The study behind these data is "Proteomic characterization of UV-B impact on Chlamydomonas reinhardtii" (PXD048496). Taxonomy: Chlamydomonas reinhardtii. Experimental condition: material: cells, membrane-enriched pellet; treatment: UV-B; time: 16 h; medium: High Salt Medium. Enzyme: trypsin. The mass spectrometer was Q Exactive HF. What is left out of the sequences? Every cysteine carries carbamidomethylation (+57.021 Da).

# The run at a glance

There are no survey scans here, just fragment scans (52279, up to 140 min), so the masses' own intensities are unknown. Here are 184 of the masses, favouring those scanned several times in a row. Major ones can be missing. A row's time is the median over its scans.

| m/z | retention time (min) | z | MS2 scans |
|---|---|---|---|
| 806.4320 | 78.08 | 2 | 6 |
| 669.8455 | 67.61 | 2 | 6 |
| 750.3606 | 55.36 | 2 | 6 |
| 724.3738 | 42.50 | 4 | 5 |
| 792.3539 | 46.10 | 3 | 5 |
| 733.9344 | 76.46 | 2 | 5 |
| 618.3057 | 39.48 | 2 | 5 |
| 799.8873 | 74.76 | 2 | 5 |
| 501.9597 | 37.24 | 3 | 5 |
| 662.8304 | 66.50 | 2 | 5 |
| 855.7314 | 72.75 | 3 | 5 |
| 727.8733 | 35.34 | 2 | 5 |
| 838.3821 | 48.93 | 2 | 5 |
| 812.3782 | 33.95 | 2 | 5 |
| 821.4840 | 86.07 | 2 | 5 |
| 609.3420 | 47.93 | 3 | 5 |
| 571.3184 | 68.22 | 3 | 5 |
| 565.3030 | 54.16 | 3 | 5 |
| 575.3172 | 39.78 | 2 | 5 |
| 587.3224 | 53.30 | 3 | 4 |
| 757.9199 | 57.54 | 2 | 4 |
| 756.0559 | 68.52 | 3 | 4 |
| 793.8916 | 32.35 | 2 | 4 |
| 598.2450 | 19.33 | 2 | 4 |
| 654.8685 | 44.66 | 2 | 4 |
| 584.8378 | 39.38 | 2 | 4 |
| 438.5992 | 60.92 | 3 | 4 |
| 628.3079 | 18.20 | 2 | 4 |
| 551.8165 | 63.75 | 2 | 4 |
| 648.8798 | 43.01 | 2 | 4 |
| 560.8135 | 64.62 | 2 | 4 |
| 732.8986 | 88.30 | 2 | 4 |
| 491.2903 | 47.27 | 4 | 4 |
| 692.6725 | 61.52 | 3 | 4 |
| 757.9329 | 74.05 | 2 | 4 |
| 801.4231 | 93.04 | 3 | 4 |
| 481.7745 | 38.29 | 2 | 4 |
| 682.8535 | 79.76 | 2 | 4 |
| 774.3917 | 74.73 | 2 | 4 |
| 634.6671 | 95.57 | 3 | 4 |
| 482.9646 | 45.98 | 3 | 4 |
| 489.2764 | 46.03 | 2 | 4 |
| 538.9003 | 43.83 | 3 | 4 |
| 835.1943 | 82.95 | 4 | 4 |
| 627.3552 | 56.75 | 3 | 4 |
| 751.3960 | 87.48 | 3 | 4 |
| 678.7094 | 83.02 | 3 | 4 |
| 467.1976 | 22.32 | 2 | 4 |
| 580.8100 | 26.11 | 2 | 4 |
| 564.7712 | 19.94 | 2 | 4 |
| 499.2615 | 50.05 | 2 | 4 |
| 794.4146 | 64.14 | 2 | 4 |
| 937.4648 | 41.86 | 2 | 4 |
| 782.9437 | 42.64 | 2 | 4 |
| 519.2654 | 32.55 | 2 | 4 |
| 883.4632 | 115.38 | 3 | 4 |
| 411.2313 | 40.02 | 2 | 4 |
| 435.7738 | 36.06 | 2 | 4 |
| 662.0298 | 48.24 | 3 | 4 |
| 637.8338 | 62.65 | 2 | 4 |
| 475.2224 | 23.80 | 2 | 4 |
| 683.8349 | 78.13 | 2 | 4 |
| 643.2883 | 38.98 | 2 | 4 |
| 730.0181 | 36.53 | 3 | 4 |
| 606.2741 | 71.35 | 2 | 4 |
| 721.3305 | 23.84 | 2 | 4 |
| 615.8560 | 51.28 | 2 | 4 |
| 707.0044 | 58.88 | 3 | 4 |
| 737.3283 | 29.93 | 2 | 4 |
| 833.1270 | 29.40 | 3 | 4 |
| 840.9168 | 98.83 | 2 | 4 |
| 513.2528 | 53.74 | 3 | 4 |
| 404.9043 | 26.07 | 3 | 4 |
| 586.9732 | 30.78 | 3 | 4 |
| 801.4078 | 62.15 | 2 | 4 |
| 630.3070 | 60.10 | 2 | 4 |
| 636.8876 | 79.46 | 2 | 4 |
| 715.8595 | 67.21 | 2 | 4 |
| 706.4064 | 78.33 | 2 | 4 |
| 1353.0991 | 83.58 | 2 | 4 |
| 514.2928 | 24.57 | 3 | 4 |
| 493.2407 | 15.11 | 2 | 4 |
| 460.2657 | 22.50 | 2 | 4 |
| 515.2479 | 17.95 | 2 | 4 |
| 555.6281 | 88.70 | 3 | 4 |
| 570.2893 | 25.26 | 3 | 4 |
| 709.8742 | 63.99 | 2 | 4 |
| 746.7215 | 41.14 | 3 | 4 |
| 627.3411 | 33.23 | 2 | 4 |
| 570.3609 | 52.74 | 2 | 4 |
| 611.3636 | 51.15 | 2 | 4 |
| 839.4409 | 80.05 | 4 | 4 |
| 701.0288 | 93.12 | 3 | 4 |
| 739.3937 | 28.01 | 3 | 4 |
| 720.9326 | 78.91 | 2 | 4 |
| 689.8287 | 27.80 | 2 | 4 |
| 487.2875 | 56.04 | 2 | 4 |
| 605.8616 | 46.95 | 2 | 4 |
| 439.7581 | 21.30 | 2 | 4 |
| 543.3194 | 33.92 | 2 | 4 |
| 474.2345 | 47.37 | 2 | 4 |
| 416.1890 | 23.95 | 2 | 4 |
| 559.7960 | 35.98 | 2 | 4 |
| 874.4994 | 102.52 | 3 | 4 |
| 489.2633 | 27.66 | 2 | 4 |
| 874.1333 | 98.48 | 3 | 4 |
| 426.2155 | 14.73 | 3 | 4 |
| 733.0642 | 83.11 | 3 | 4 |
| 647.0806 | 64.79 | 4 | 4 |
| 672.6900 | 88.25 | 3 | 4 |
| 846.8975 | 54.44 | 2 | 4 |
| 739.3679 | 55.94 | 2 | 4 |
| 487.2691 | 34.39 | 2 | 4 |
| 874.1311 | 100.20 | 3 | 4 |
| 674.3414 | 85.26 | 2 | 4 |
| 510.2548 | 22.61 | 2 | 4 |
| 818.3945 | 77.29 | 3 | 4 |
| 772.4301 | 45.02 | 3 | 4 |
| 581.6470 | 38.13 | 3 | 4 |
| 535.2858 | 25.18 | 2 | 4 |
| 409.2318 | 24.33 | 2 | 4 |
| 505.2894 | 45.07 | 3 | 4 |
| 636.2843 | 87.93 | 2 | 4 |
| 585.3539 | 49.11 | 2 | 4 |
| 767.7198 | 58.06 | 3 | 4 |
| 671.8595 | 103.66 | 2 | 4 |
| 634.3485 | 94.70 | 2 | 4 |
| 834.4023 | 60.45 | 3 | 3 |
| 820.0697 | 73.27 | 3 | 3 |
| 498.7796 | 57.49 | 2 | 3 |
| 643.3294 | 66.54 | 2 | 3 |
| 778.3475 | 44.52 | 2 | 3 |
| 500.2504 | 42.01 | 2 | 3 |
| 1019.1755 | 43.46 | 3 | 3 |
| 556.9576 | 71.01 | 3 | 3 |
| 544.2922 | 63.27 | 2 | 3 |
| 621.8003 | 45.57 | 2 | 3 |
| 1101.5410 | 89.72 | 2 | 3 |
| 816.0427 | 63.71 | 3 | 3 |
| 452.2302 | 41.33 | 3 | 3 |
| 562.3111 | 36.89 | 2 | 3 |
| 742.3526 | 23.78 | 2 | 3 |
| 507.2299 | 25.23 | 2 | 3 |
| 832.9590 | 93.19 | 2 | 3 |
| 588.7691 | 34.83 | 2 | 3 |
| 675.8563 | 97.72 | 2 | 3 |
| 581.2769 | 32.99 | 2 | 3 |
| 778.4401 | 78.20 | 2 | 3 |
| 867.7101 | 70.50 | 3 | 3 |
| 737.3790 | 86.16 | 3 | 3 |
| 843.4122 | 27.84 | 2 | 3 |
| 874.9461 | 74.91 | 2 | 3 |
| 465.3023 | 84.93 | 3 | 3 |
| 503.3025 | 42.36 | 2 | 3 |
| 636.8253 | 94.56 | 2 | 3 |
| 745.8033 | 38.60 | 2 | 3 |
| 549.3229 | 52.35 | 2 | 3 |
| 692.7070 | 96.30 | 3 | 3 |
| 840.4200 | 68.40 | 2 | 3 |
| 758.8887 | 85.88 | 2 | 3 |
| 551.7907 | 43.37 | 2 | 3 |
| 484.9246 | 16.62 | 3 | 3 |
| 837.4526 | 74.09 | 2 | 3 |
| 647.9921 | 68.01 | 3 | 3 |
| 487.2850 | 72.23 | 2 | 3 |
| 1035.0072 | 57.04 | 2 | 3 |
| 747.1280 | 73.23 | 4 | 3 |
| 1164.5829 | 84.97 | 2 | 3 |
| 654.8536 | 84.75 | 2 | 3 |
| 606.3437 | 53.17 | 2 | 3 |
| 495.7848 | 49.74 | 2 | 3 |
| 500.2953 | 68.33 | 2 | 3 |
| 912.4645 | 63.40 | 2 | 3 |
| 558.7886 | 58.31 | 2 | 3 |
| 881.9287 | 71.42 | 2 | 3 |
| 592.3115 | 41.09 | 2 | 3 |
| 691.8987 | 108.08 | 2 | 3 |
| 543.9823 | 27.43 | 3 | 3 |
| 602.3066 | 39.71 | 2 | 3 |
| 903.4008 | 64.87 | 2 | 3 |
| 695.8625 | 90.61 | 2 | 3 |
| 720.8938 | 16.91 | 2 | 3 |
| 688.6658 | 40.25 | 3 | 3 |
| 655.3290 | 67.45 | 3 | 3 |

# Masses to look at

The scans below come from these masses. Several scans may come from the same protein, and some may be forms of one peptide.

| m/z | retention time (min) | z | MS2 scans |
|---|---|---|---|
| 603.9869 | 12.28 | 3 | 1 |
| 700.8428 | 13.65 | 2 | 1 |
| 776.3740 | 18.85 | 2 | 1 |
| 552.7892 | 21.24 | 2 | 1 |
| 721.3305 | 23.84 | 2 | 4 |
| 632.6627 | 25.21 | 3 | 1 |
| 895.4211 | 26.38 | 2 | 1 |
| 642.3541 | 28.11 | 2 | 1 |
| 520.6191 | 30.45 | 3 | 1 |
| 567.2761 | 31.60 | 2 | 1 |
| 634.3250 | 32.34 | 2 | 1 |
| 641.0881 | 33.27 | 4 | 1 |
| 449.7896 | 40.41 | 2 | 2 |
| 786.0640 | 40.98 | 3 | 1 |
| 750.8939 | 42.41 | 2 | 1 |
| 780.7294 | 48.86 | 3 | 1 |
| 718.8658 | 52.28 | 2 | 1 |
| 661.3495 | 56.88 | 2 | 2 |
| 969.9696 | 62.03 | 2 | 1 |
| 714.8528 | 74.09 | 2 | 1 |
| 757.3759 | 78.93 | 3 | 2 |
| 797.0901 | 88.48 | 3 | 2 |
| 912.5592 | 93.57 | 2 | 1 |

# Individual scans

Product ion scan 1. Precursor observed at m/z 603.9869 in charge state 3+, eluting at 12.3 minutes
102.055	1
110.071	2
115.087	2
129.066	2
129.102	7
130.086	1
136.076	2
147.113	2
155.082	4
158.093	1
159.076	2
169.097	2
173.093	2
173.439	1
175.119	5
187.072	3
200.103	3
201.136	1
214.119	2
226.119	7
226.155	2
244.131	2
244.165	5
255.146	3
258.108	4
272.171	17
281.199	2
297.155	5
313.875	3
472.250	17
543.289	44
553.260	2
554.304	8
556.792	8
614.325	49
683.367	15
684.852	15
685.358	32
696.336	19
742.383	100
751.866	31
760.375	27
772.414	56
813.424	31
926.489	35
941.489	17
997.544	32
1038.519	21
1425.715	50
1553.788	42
First choice: KVTEAATAPGAAGAAAAEPR
Posterior probability: 0.99
Peaks accounted for: 102.055 (immonium E) | 129.066 (int. GA) | 155.082 (int. PG) | 158.093 (y(1)-NH3) | 169.097 (int. AP) | 173.093 (int. AT) | 175.119 (y(1)) | 200.103 (int. GAA) | 214.119 (int. AAA) | 226.119 (int. APG) | 244.131 (int. AAT) | 255.146 (y(2)-NH3) | 272.171 (y(2)) | 297.155 (int. APGA) | 472.250 (y(4)) | 543.289 (y(5)) | 554.304 (b(13)-H2O 2+) | 614.325 (y(6)) | 683.367 (b(7)-H2O) | 685.358 (y(7)) | 742.383 (y(8)) | 772.414 (b(8)) | 813.424 (y(9)) | 926.489 (b(10)) | 941.489 (y(11)) | 997.544 (b(11)) | 1038.519 (y(12))

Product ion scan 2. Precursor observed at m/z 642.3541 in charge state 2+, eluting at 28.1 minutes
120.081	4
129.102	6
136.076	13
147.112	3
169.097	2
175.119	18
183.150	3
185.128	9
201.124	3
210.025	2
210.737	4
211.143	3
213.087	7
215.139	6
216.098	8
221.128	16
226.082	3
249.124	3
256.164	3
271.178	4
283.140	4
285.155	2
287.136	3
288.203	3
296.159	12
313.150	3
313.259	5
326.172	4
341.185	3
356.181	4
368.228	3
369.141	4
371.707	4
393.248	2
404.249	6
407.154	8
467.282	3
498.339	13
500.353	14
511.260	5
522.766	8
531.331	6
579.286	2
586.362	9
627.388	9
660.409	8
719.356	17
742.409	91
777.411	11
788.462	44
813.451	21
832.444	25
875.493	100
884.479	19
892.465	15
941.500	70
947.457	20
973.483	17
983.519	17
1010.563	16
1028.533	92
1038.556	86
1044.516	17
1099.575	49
First choice: LAASGAAPELLDR
Posterior probability: 0.98
Peaks accounted for: 175.119 (y(1)) | 185.128 (b(2)) | 216.098 (int. ASG) | 256.164 (b(3)) | 287.136 (int. AASG) | 371.707 (y(6) 2+) | 742.409 (y(6)) | 813.451 (y(7)) | 884.479 (y(8)) | 941.500 (y(9)) | 1028.533 (y(10)) | 1099.575 (y(11))

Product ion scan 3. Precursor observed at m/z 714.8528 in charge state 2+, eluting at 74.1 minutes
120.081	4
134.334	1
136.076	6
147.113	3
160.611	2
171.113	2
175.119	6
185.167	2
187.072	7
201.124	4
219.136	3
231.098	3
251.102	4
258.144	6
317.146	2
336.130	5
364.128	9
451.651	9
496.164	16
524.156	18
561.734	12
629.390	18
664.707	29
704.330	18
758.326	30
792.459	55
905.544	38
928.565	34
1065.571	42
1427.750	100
First choice: [-17.0265]-QDHCLYDLLIR
Posterior probability: 0.99
Peaks accounted for: 136.076 (immonium Y) | 175.119 (y(1)) | 336.130 (a(3)) | 364.128 (b(3)) | 496.164 (a(4)) | 524.156 (b(4)) | 629.390 (y(5)) | 792.459 (y(6)) | 905.544 (y(7)) | 1065.571 (y(8))

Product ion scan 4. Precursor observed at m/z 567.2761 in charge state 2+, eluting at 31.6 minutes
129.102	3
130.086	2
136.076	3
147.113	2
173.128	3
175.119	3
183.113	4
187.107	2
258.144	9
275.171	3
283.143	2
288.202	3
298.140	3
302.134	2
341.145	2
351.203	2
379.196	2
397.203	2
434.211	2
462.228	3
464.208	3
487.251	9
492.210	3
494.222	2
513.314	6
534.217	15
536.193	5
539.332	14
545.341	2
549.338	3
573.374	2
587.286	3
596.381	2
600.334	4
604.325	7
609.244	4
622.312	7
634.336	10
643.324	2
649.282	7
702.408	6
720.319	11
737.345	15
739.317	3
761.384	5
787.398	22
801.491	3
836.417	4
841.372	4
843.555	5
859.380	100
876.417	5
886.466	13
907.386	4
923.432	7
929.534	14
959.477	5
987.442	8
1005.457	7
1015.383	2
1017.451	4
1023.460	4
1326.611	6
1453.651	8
First choice: EKDEKGGDAGK
Posterior probability: 0.90
Peaks accounted for: 129.102 (y(1)-H2O) | 130.086 (y(1)-NH3) | 147.113 (y(1)) | 187.107 (y(2)-NH3) | 258.144 (b(2)) | 275.171 (y(3)) | 494.222 (b(10) 2+) | 761.384 (y(8)) | 841.372 (b(8)-H2O) | 859.380 (b(8)) | 876.417 (y(9)) | 987.442 (b(10))

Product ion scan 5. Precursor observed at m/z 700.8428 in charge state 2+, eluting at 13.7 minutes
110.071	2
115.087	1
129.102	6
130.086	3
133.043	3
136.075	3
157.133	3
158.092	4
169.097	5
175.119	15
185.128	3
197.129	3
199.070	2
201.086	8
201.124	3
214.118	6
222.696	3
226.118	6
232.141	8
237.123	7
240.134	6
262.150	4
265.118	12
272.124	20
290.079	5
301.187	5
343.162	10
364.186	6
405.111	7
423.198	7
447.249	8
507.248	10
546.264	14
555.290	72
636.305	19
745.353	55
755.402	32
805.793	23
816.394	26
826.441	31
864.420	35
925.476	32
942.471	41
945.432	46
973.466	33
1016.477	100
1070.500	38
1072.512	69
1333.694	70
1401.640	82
First choice: AEAIAEAGAAAGADGR
Posterior probability: 0.99
Peaks accounted for: 158.092 (y(1)-NH3) | 175.119 (y(1)) | 201.086 (b(2)) | 214.118 (int. AAA) | 232.141 (y(2)) | 272.124 (b(3)) | 546.264 (y(6)) | 745.353 (y(9)) | 816.394 (y(10)) | 945.432 (y(11)) | 1016.477 (y(12))

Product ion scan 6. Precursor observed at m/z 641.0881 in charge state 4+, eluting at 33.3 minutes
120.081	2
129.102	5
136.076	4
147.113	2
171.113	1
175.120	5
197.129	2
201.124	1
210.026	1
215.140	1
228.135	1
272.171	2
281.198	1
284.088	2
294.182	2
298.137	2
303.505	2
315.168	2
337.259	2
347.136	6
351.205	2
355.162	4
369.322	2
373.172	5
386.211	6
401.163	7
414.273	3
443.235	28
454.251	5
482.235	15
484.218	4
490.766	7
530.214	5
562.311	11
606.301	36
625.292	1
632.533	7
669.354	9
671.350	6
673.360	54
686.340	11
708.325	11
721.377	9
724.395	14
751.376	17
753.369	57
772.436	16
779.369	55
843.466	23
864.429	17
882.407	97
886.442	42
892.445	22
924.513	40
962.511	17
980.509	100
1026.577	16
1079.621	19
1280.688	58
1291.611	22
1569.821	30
First choice: ATTHAPEAIVGAQYAVHAVPVQSSR selected as M+1
Posterior probability: 0.90
Peaks accounted for: 136.076 (immonium Y) | 171.113 (int. AV) | 175.120 (y(1)) | 197.129 (int. VP) | 228.135 (int. VQ) | 298.137 (int. APE) | 315.168 (int. VQS) | 482.235 (b(5)) | 490.766 (y(9) 2+) | 673.360 (y(6)) | 708.325 (b(7)) | 721.377 (y(13) 2+) | 751.376 (a(8)) | 772.436 (y(7)) | 779.369 (b(8)) | 843.466 (y(8)) | 886.442 (b(18)-NH3 2+) | 892.445 (b(9)) | 962.511 (y(9)-H2O) | 980.509 (y(9)) | 1569.821 (y(15))

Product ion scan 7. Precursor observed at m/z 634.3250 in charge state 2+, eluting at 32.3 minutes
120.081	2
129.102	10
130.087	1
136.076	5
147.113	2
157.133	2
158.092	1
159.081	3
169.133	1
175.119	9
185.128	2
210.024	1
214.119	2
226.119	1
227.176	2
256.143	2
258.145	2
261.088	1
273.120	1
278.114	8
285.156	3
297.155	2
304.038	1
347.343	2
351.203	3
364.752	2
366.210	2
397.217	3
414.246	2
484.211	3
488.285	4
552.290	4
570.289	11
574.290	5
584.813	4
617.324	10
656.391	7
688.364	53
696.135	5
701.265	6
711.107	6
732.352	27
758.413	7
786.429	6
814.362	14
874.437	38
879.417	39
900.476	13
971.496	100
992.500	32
First choice: [-17.0265]-QGKPWAEVVDR
Posterior probability: 0.99
Peaks accounted for: 158.092 (y(1)-NH3) | 175.119 (y(1)) | 273.120 (y(2)-NH3) | 297.155 (b(3)) | 488.285 (y(4)) | 570.289 (y(10)-NH3 2+) | 617.324 (y(5)) | 688.364 (y(6)) | 874.437 (y(7)) | 971.496 (y(8))

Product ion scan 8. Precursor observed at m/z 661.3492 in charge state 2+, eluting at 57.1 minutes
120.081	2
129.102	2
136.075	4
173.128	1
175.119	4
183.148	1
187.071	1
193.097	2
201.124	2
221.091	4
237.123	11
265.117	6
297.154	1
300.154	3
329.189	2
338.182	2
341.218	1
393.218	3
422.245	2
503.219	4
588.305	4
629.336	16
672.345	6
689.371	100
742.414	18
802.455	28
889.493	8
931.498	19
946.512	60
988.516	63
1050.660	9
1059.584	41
First choice: YGLGELPQAFAR
Posterior probability: 0.99
Peaks accounted for: 120.081 (immonium F) | 136.075 (immonium Y) | 175.119 (y(1)) | 187.071 (int. GE) | 193.097 (a(2)) | 221.091 (b(2)) | 297.154 (int. PQA) | 300.154 (int. LGE) | 672.345 (y(6)-NH3) | 689.371 (y(6)) | 802.455 (y(7)) | 931.498 (y(8)) | 988.516 (y(9))

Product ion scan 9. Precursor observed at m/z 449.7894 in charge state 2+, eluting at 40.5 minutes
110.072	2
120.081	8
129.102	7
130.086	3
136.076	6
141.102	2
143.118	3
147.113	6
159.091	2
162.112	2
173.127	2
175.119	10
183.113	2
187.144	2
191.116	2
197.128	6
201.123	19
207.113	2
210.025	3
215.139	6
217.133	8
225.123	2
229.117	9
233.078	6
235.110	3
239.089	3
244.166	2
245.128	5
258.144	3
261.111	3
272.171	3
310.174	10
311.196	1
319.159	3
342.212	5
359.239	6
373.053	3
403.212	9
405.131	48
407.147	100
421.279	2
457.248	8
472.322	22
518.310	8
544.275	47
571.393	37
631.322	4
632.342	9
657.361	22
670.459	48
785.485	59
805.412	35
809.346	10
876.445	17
First choice: IDVVILAR
Posterior probability: 0.99
Peaks accounted for: 175.119 (y(1)) | 201.123 (a(2)) | 229.117 (b(2)) | 310.174 (b(3)-H2O) | 342.212 (y(3)-NH3) | 359.239 (y(3)) | 472.322 (y(4)) | 571.393 (y(5)) | 670.459 (y(6)) | 785.485 (y(7))

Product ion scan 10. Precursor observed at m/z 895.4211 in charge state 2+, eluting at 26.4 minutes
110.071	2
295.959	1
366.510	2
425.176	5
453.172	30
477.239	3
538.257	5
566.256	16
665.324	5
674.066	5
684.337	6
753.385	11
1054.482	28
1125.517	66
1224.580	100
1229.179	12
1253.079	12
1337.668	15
First choice: [+27.9949]-TGEHIVAGEDIYGGTSR
Posterior probability: 0.35
Peaks accounted for: 110.071 (immonium H) | 425.176 (a(4)) | 453.172 (b(4)) | 477.239 (y(5)) | 566.256 (b(5)) | 665.324 (b(6)) | 753.385 (y(7)) | 1054.482 (y(10)) | 1125.517 (y(11)) | 1224.580 (y(12)) | 1337.668 (y(13))

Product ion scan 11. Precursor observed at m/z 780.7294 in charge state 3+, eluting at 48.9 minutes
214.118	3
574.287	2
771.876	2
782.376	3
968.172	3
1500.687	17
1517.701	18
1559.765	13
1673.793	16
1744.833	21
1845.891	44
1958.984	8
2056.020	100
First choice: AAAAPLTAGVPASDREQWLMER
Posterior probability: 0.90
Peaks accounted for: 214.118 (b(3)) | 574.287 (y(8) 2+) | 1500.687 (y(12)-NH3) | 1517.701 (y(12)) | 1673.793 (y(14)) | 1744.833 (y(15)) | 1845.891 (y(16)) | 1958.984 (y(17)) | 2056.020 (y(18))

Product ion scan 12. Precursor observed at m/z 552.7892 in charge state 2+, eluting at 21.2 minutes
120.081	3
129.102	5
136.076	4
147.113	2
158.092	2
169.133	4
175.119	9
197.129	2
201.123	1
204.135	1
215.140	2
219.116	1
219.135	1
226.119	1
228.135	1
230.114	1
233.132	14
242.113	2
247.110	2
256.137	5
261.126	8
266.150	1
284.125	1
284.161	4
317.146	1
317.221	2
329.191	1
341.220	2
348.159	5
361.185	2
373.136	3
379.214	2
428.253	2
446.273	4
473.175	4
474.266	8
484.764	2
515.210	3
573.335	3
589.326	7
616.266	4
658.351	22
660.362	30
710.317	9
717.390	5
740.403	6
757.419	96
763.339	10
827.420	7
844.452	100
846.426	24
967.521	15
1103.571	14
First choice: M[+15.9949]ISPSVLADR
Posterior probability: 0.99
Peaks accounted for: 158.092 (y(1)-NH3) | 175.119 (y(1)) | 197.129 (b(2)-CH4SO) | 201.123 (int. IS) | 233.132 (a(2)) | 261.126 (b(2)) | 284.161 (b(3)-CH4SO) | 348.159 (b(3)) | 361.185 (y(3)) | 379.214 (y(7) 2+) | 474.266 (y(4)) | 573.335 (y(5)) | 660.362 (y(6)) | 757.419 (y(7)) | 827.420 (y(8)-NH3) | 844.452 (y(8))

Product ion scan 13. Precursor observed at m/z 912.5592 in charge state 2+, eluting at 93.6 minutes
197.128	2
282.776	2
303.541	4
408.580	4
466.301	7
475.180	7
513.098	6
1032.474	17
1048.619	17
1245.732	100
First choice: LPVVGLPTPIPIPNLQR
Posterior probability: 0.60
Peaks accounted for: 197.128 (int. PV) | 466.301 (b(5)) | 1245.732 (y(11))

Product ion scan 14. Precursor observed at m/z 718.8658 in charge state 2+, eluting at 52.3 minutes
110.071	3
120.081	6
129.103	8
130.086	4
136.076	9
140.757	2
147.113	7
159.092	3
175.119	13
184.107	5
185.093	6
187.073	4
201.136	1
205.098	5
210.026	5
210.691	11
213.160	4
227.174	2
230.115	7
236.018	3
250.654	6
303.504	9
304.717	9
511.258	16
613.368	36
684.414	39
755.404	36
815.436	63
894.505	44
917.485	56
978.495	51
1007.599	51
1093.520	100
First choice: AGTLDYMAPEVLR selected as M+1
Posterior probability: 0.99
Peaks accounted for: 136.076 (immonium Y) | 175.119 (y(1)) | 213.160 (int. VL) | 230.115 (b(3)) | 613.368 (y(5)) | 684.414 (y(6)) | 815.436 (y(7)) | 978.495 (y(8)) | 1093.520 (y(9))

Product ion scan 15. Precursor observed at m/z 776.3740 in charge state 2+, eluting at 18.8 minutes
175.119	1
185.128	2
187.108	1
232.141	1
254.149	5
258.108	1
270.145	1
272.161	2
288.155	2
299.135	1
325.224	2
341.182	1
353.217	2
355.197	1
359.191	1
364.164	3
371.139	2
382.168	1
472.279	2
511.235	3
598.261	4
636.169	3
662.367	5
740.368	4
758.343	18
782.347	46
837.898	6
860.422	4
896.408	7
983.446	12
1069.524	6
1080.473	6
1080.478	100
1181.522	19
First choice: LASVTPSNPSSFCGK
Posterior probability: 0.99
Peaks accounted for: 185.128 (b(2)) | 187.108 (y(2)-NH3) | 254.149 (b(3)-H2O) | 270.145 (int. SVT-H2O) | 272.161 (b(3)) | 288.155 (int. SVT) | 299.135 (int. PSN) | 353.217 (b(4)-H2O) | 359.191 (int. ASVT) | 364.164 (y(3)) | 472.279 (b(5)) | 511.235 (y(4)) | 598.261 (y(5)) | 782.347 (y(7)) | 896.408 (y(8)) | 1080.478 (y(10)) | 1181.522 (y(11))

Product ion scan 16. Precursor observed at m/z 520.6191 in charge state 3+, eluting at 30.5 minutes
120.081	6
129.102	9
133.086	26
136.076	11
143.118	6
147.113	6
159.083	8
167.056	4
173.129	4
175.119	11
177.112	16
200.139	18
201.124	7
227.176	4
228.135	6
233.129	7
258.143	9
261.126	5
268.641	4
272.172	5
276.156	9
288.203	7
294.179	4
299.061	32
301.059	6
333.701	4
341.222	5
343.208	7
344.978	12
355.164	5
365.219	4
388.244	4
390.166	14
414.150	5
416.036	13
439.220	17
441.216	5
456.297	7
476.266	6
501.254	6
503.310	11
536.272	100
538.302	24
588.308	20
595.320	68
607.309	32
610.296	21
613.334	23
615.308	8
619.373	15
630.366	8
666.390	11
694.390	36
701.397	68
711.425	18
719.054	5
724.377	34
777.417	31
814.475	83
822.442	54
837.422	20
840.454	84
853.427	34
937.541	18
First choice: EVIRDVAGLAPYEK
Posterior probability: 0.99
Peaks accounted for: 129.102 (y(1)-H2O) | 136.076 (immonium Y) | 147.113 (y(1)) | 201.124 (a(2)) | 228.135 (int. VAG) | 233.129 (int. PY-CO) | 258.143 (y(2)-H2O) | 261.126 (int. PY) | 268.641 (y(4) 2+) | 276.156 (y(2)) | 390.166 (int. PYE) | 439.220 (y(3)) | 536.272 (y(4)) | 595.320 (b(5)-H2O) | 607.309 (y(5)) | 613.334 (b(5)) | 694.390 (b(6)-H2O) | 777.417 (y(7)) | 822.442 (b(8)-H2O) | 840.454 (b(8))

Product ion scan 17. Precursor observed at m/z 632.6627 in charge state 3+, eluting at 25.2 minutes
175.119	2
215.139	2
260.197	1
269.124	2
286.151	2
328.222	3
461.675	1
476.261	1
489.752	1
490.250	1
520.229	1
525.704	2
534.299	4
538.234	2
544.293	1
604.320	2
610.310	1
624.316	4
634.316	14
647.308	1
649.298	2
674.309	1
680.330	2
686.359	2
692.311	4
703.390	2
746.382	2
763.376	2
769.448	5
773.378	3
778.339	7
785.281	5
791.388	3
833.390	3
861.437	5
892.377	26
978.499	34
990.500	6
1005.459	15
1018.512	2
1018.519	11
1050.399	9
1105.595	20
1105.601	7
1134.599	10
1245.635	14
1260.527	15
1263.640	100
First choice: [+27.9949]-HFGPAPGVPGSTTKPYVR
Posterior probability: 0.35
Peaks accounted for: 175.119 (y(1)) | 476.261 (y(8) 2+) | 520.229 (b(5)-H2O) | 534.299 (y(4)) | 538.234 (b(5)) | 544.293 (y(10)-H2O 2+) | 674.309 (b(7)-H2O) | 692.311 (b(7)) | 773.378 (b(8)-H2O) | 791.388 (b(8)) | 861.437 (b(17) 2+) | 1105.601 (y(10))

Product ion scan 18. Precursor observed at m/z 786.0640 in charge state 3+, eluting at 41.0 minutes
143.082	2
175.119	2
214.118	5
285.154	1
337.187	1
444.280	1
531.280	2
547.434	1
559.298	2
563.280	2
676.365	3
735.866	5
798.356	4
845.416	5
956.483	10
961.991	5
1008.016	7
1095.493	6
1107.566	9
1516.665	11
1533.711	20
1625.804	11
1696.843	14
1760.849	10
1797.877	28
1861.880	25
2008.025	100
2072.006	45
Against scan 11, this peptide measures about 16.00 Da heavier. Shared peaks include scan 11's b(3). Shifted by that mass: that scan's y(12) to 1533.711, y(15) to 1760.849, y(16) to 1861.880, y(18) to 2072.006.
First choice: AAAAPLTAGVPASDREQWLM[+15.9949]ER
Posterior probability: 0.90
Peaks accounted for: 143.082 (b(2)) | 175.119 (y(1)) | 214.118 (b(3)) | 285.154 (b(4)) | 845.416 (y(14) 2+) | 1107.566 (y(20) 2+) | 1516.665 (y(12)-NH3) | 1533.711 (y(12)) | 1625.804 (y(14)-CH4SO) | 1696.843 (y(15)-CH4SO) | 1760.849 (y(15)) | 1797.877 (y(16)-CH4SO) | 1861.880 (y(16)) | 2008.025 (y(18)-CH4SO) | 2072.006 (y(18))

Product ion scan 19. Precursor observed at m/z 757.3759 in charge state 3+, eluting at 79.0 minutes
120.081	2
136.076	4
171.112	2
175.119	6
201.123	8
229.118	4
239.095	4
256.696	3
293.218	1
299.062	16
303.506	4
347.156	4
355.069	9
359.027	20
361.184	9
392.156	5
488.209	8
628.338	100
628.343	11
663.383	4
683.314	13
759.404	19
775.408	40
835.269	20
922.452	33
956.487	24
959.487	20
First choice: DLYNNIVLSGGTTM[+15.9949]FPGIADR
Posterior probability: 0.90
Peaks accounted for: 120.081 (immonium F) | 136.076 (immonium Y) | 175.119 (y(1)) | 201.123 (a(2)) | 229.118 (b(2)) | 361.184 (y(3)) | 392.156 (int. YNN) | 488.209 (b(4)-H2O) | 628.343 (y(6)) | 775.408 (y(7)) | 922.452 (y(8))

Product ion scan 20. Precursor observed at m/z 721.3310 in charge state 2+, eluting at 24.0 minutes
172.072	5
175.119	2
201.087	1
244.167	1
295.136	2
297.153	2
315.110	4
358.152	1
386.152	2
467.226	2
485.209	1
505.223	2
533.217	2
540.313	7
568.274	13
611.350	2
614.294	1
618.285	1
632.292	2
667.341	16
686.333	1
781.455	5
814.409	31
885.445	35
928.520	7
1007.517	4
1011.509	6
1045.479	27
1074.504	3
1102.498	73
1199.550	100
First choice: GNAPGCAFVTYER
Posterior probability: 0.99
Peaks accounted for: 172.072 (b(2)) | 175.119 (y(1)) | 315.110 (int. PGC) | 386.152 (int. APGC) | 467.226 (y(3)) | 533.217 (int. PGCAF) | 568.274 (y(4)) | 667.341 (y(5)) | 814.409 (y(6)) | 885.445 (y(7)) | 1045.479 (y(8)) | 1102.498 (y(9)) | 1199.550 (y(10))

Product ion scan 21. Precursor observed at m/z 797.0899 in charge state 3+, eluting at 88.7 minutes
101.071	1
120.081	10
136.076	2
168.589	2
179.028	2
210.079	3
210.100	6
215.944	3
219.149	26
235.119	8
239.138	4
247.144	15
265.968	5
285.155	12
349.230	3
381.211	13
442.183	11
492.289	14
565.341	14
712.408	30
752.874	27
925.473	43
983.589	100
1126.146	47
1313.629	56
First choice: VFVGQVPHEVTQDQIFALFSK
Posterior probability: 0.60
Peaks accounted for: 101.071 (immonium Q) | 120.081 (immonium F) | 219.149 (a(2)) | 239.138 (y(4)-NH3 2+) | 247.144 (b(2)) | 285.155 (int. VGQ) | 381.211 (y(3)) | 565.341 (y(5)) | 712.408 (y(6))

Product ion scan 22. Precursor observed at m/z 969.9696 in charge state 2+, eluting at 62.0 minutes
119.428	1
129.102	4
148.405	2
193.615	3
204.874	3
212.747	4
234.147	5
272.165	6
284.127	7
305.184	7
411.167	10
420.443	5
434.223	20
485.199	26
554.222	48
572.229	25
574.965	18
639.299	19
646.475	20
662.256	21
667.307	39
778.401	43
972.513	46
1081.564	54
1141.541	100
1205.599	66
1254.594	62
First choice: [-17.0265]-QATSGGSLLSFETGSVEASK
Posterior probability: 0.90
Peaks accounted for: 129.102 (y(1)-H2O) | 234.147 (y(2)) | 284.127 (b(3)) | 305.184 (y(3)) | 434.223 (y(4)) | 485.199 (b(6)) | 554.222 (b(7)-H2O) | 572.229 (b(7)) | 667.307 (b(8)-H2O) | 778.401 (y(8)) | 1141.541 (y(11))

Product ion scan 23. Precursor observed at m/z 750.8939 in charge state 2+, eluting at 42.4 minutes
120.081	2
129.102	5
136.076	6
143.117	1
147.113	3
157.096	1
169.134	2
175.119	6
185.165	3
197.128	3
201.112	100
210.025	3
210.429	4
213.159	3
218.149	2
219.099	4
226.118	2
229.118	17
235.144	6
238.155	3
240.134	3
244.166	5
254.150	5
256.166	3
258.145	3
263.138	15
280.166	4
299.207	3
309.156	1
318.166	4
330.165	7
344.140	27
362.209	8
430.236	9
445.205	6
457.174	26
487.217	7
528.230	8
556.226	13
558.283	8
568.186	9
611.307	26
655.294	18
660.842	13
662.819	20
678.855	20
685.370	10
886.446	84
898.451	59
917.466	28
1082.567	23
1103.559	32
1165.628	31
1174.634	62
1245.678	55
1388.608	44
First choice: DLDLTAKEPVTVEA
Posterior probability: 0.98
Peaks accounted for: 219.099 (y(2)) | 229.118 (b(2)) | 318.166 (y(3)) | 330.165 (int. DLT) | 344.140 (b(3)) | 558.283 (b(5)) | 611.307 (b(6)-H2O) | 886.446 (b(8)) | 1082.567 (b(10)) | 1165.628 (b(11)-H2O)

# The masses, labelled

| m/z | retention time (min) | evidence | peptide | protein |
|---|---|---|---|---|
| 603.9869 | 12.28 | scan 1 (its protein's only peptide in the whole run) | KVTEAATAPGAAGAAAAEPR | Dynein regulatory complex subunit 7 (A0A2K3CXC4) (rests on one peptide) |
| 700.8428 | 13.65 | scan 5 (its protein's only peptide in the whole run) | AEAIAEAGAAAGADGR | ubiquitinyl hydrolase 1 (A0A2K3E3G0) (rests on one peptide) |
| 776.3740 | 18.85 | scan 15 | LASVTPSNPSSFCGK | Pherophorin domain-containing protein (A0A2K3CQ34) |
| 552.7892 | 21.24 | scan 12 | M[+15.9949]ISPSVLADR | 40S ribosomal protein S25 (A8IZ36) |
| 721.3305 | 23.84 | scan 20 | GNAPGCAFVTYER | RRM domain-containing protein (A0A2K3DXG9) |
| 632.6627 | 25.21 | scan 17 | [+27.9949]-HFGPAPGVPGSTTKPYVR (only a guess) | Large ribosomal subunit protein uL15/eL18 domain-containing protein (A8IKZ2), if the peptide is right |
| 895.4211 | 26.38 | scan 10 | [+27.9949]-TGEHIVAGEDIYGGTSR (only a guess) | cysteine-S-conjugate beta-lyase (A0A2K3CUB3), if the peptide is right |
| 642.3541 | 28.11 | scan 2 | LAASGAAPELLDR | Phospholipid/glycerol acyltransferase domain-containing protein (A0A2K3E5X6) |
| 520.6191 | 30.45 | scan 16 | EVIRDVAGLAPYEK | 60S ribosomal protein L36 (A8JHU2) |
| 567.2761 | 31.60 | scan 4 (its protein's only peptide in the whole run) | EKDEKGGDAGK | CCHC-type domain-containing protein (A8J585) (rests on one peptide) |
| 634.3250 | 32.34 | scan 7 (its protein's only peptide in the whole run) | [-17.0265]-QGKPWAEVVDR | PRA1 family protein (A0A2K3E5J8) (rests on one peptide) |
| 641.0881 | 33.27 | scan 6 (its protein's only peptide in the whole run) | ATTHAPEAIVGAQYAVHAVPVQSSR selected as M+1 | Glycerol-3-phosphate dehydrogenase [NAD(+)] (A8IKS4) (rests on one peptide) |
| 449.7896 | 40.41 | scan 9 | IDVVILAR | ACT domain-containing protein (A0A2K3D9U1) |
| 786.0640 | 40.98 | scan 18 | AAAAPLTAGVPASDREQWLM[+15.9949]ER | cysteine-S-conjugate beta-lyase (A0A2K3CUB3) |
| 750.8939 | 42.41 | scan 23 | DLDLTAKEPVTVEA | Guanosine nucleotide diphosphate dissociation inhibitor (A8J146) |
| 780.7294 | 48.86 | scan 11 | AAAAPLTAGVPASDREQWLMER | cysteine-S-conjugate beta-lyase (A0A2K3CUB3) |
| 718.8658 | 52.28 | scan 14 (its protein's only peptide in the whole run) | AGTLDYMAPEVLR selected as M+1 | Protein kinase domain-containing protein (A0A2K3E377) (rests on one peptide) |
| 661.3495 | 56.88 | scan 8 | YGLGELPQAFAR | Guanosine nucleotide diphosphate dissociation inhibitor (A8J146) |
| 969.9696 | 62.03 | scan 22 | [-17.0265]-QATSGGSLLSFETGSVEASK | cysteine-S-conjugate beta-lyase (A0A2K3CUB3) |
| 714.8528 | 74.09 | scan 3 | [-17.0265]-QDHCLYDLLIR | ACT domain-containing protein (A0A2K3D9U1) |
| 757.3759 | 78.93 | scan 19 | DLYNNIVLSGGTTM[+15.9949]FPGIADR | Actin (P53498) |
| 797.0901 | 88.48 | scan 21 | VFVGQVPHEVTQDQIFALFSK (uncertain) | RRM domain-containing protein (A0A2K3DXG9), if the peptide is right |
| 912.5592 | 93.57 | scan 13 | LPVVGLPTPIPIPNLQR (uncertain) | Phospholipid/glycerol acyltransferase domain-containing protein (A0A2K3E5X6), if the peptide is right |

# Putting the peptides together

- Scans 3 and 9: 2 peptides of ACT domain-containing protein (CHLRE_10g430450v5, A0A2K3D9U1). These scans cover residues 183-193 and 250-257 of its 371 residues.
- Scans 8 and 23: 2 peptides of Guanosine nucleotide diphosphate dissociation inhibitor (CHLRE_09g388467v5, A8J146). These scans cover residues 230-241 and 429-442 of its 442 residues.
- Scans 11, 18 and 22: 2 peptides of cysteine-S-conjugate beta-lyase (CHLRE_16g669550v5, A0A2K3CUB3). These scans cover residues 542-561 and 681-702 of its 721 residues. Scan 10 may belong here too.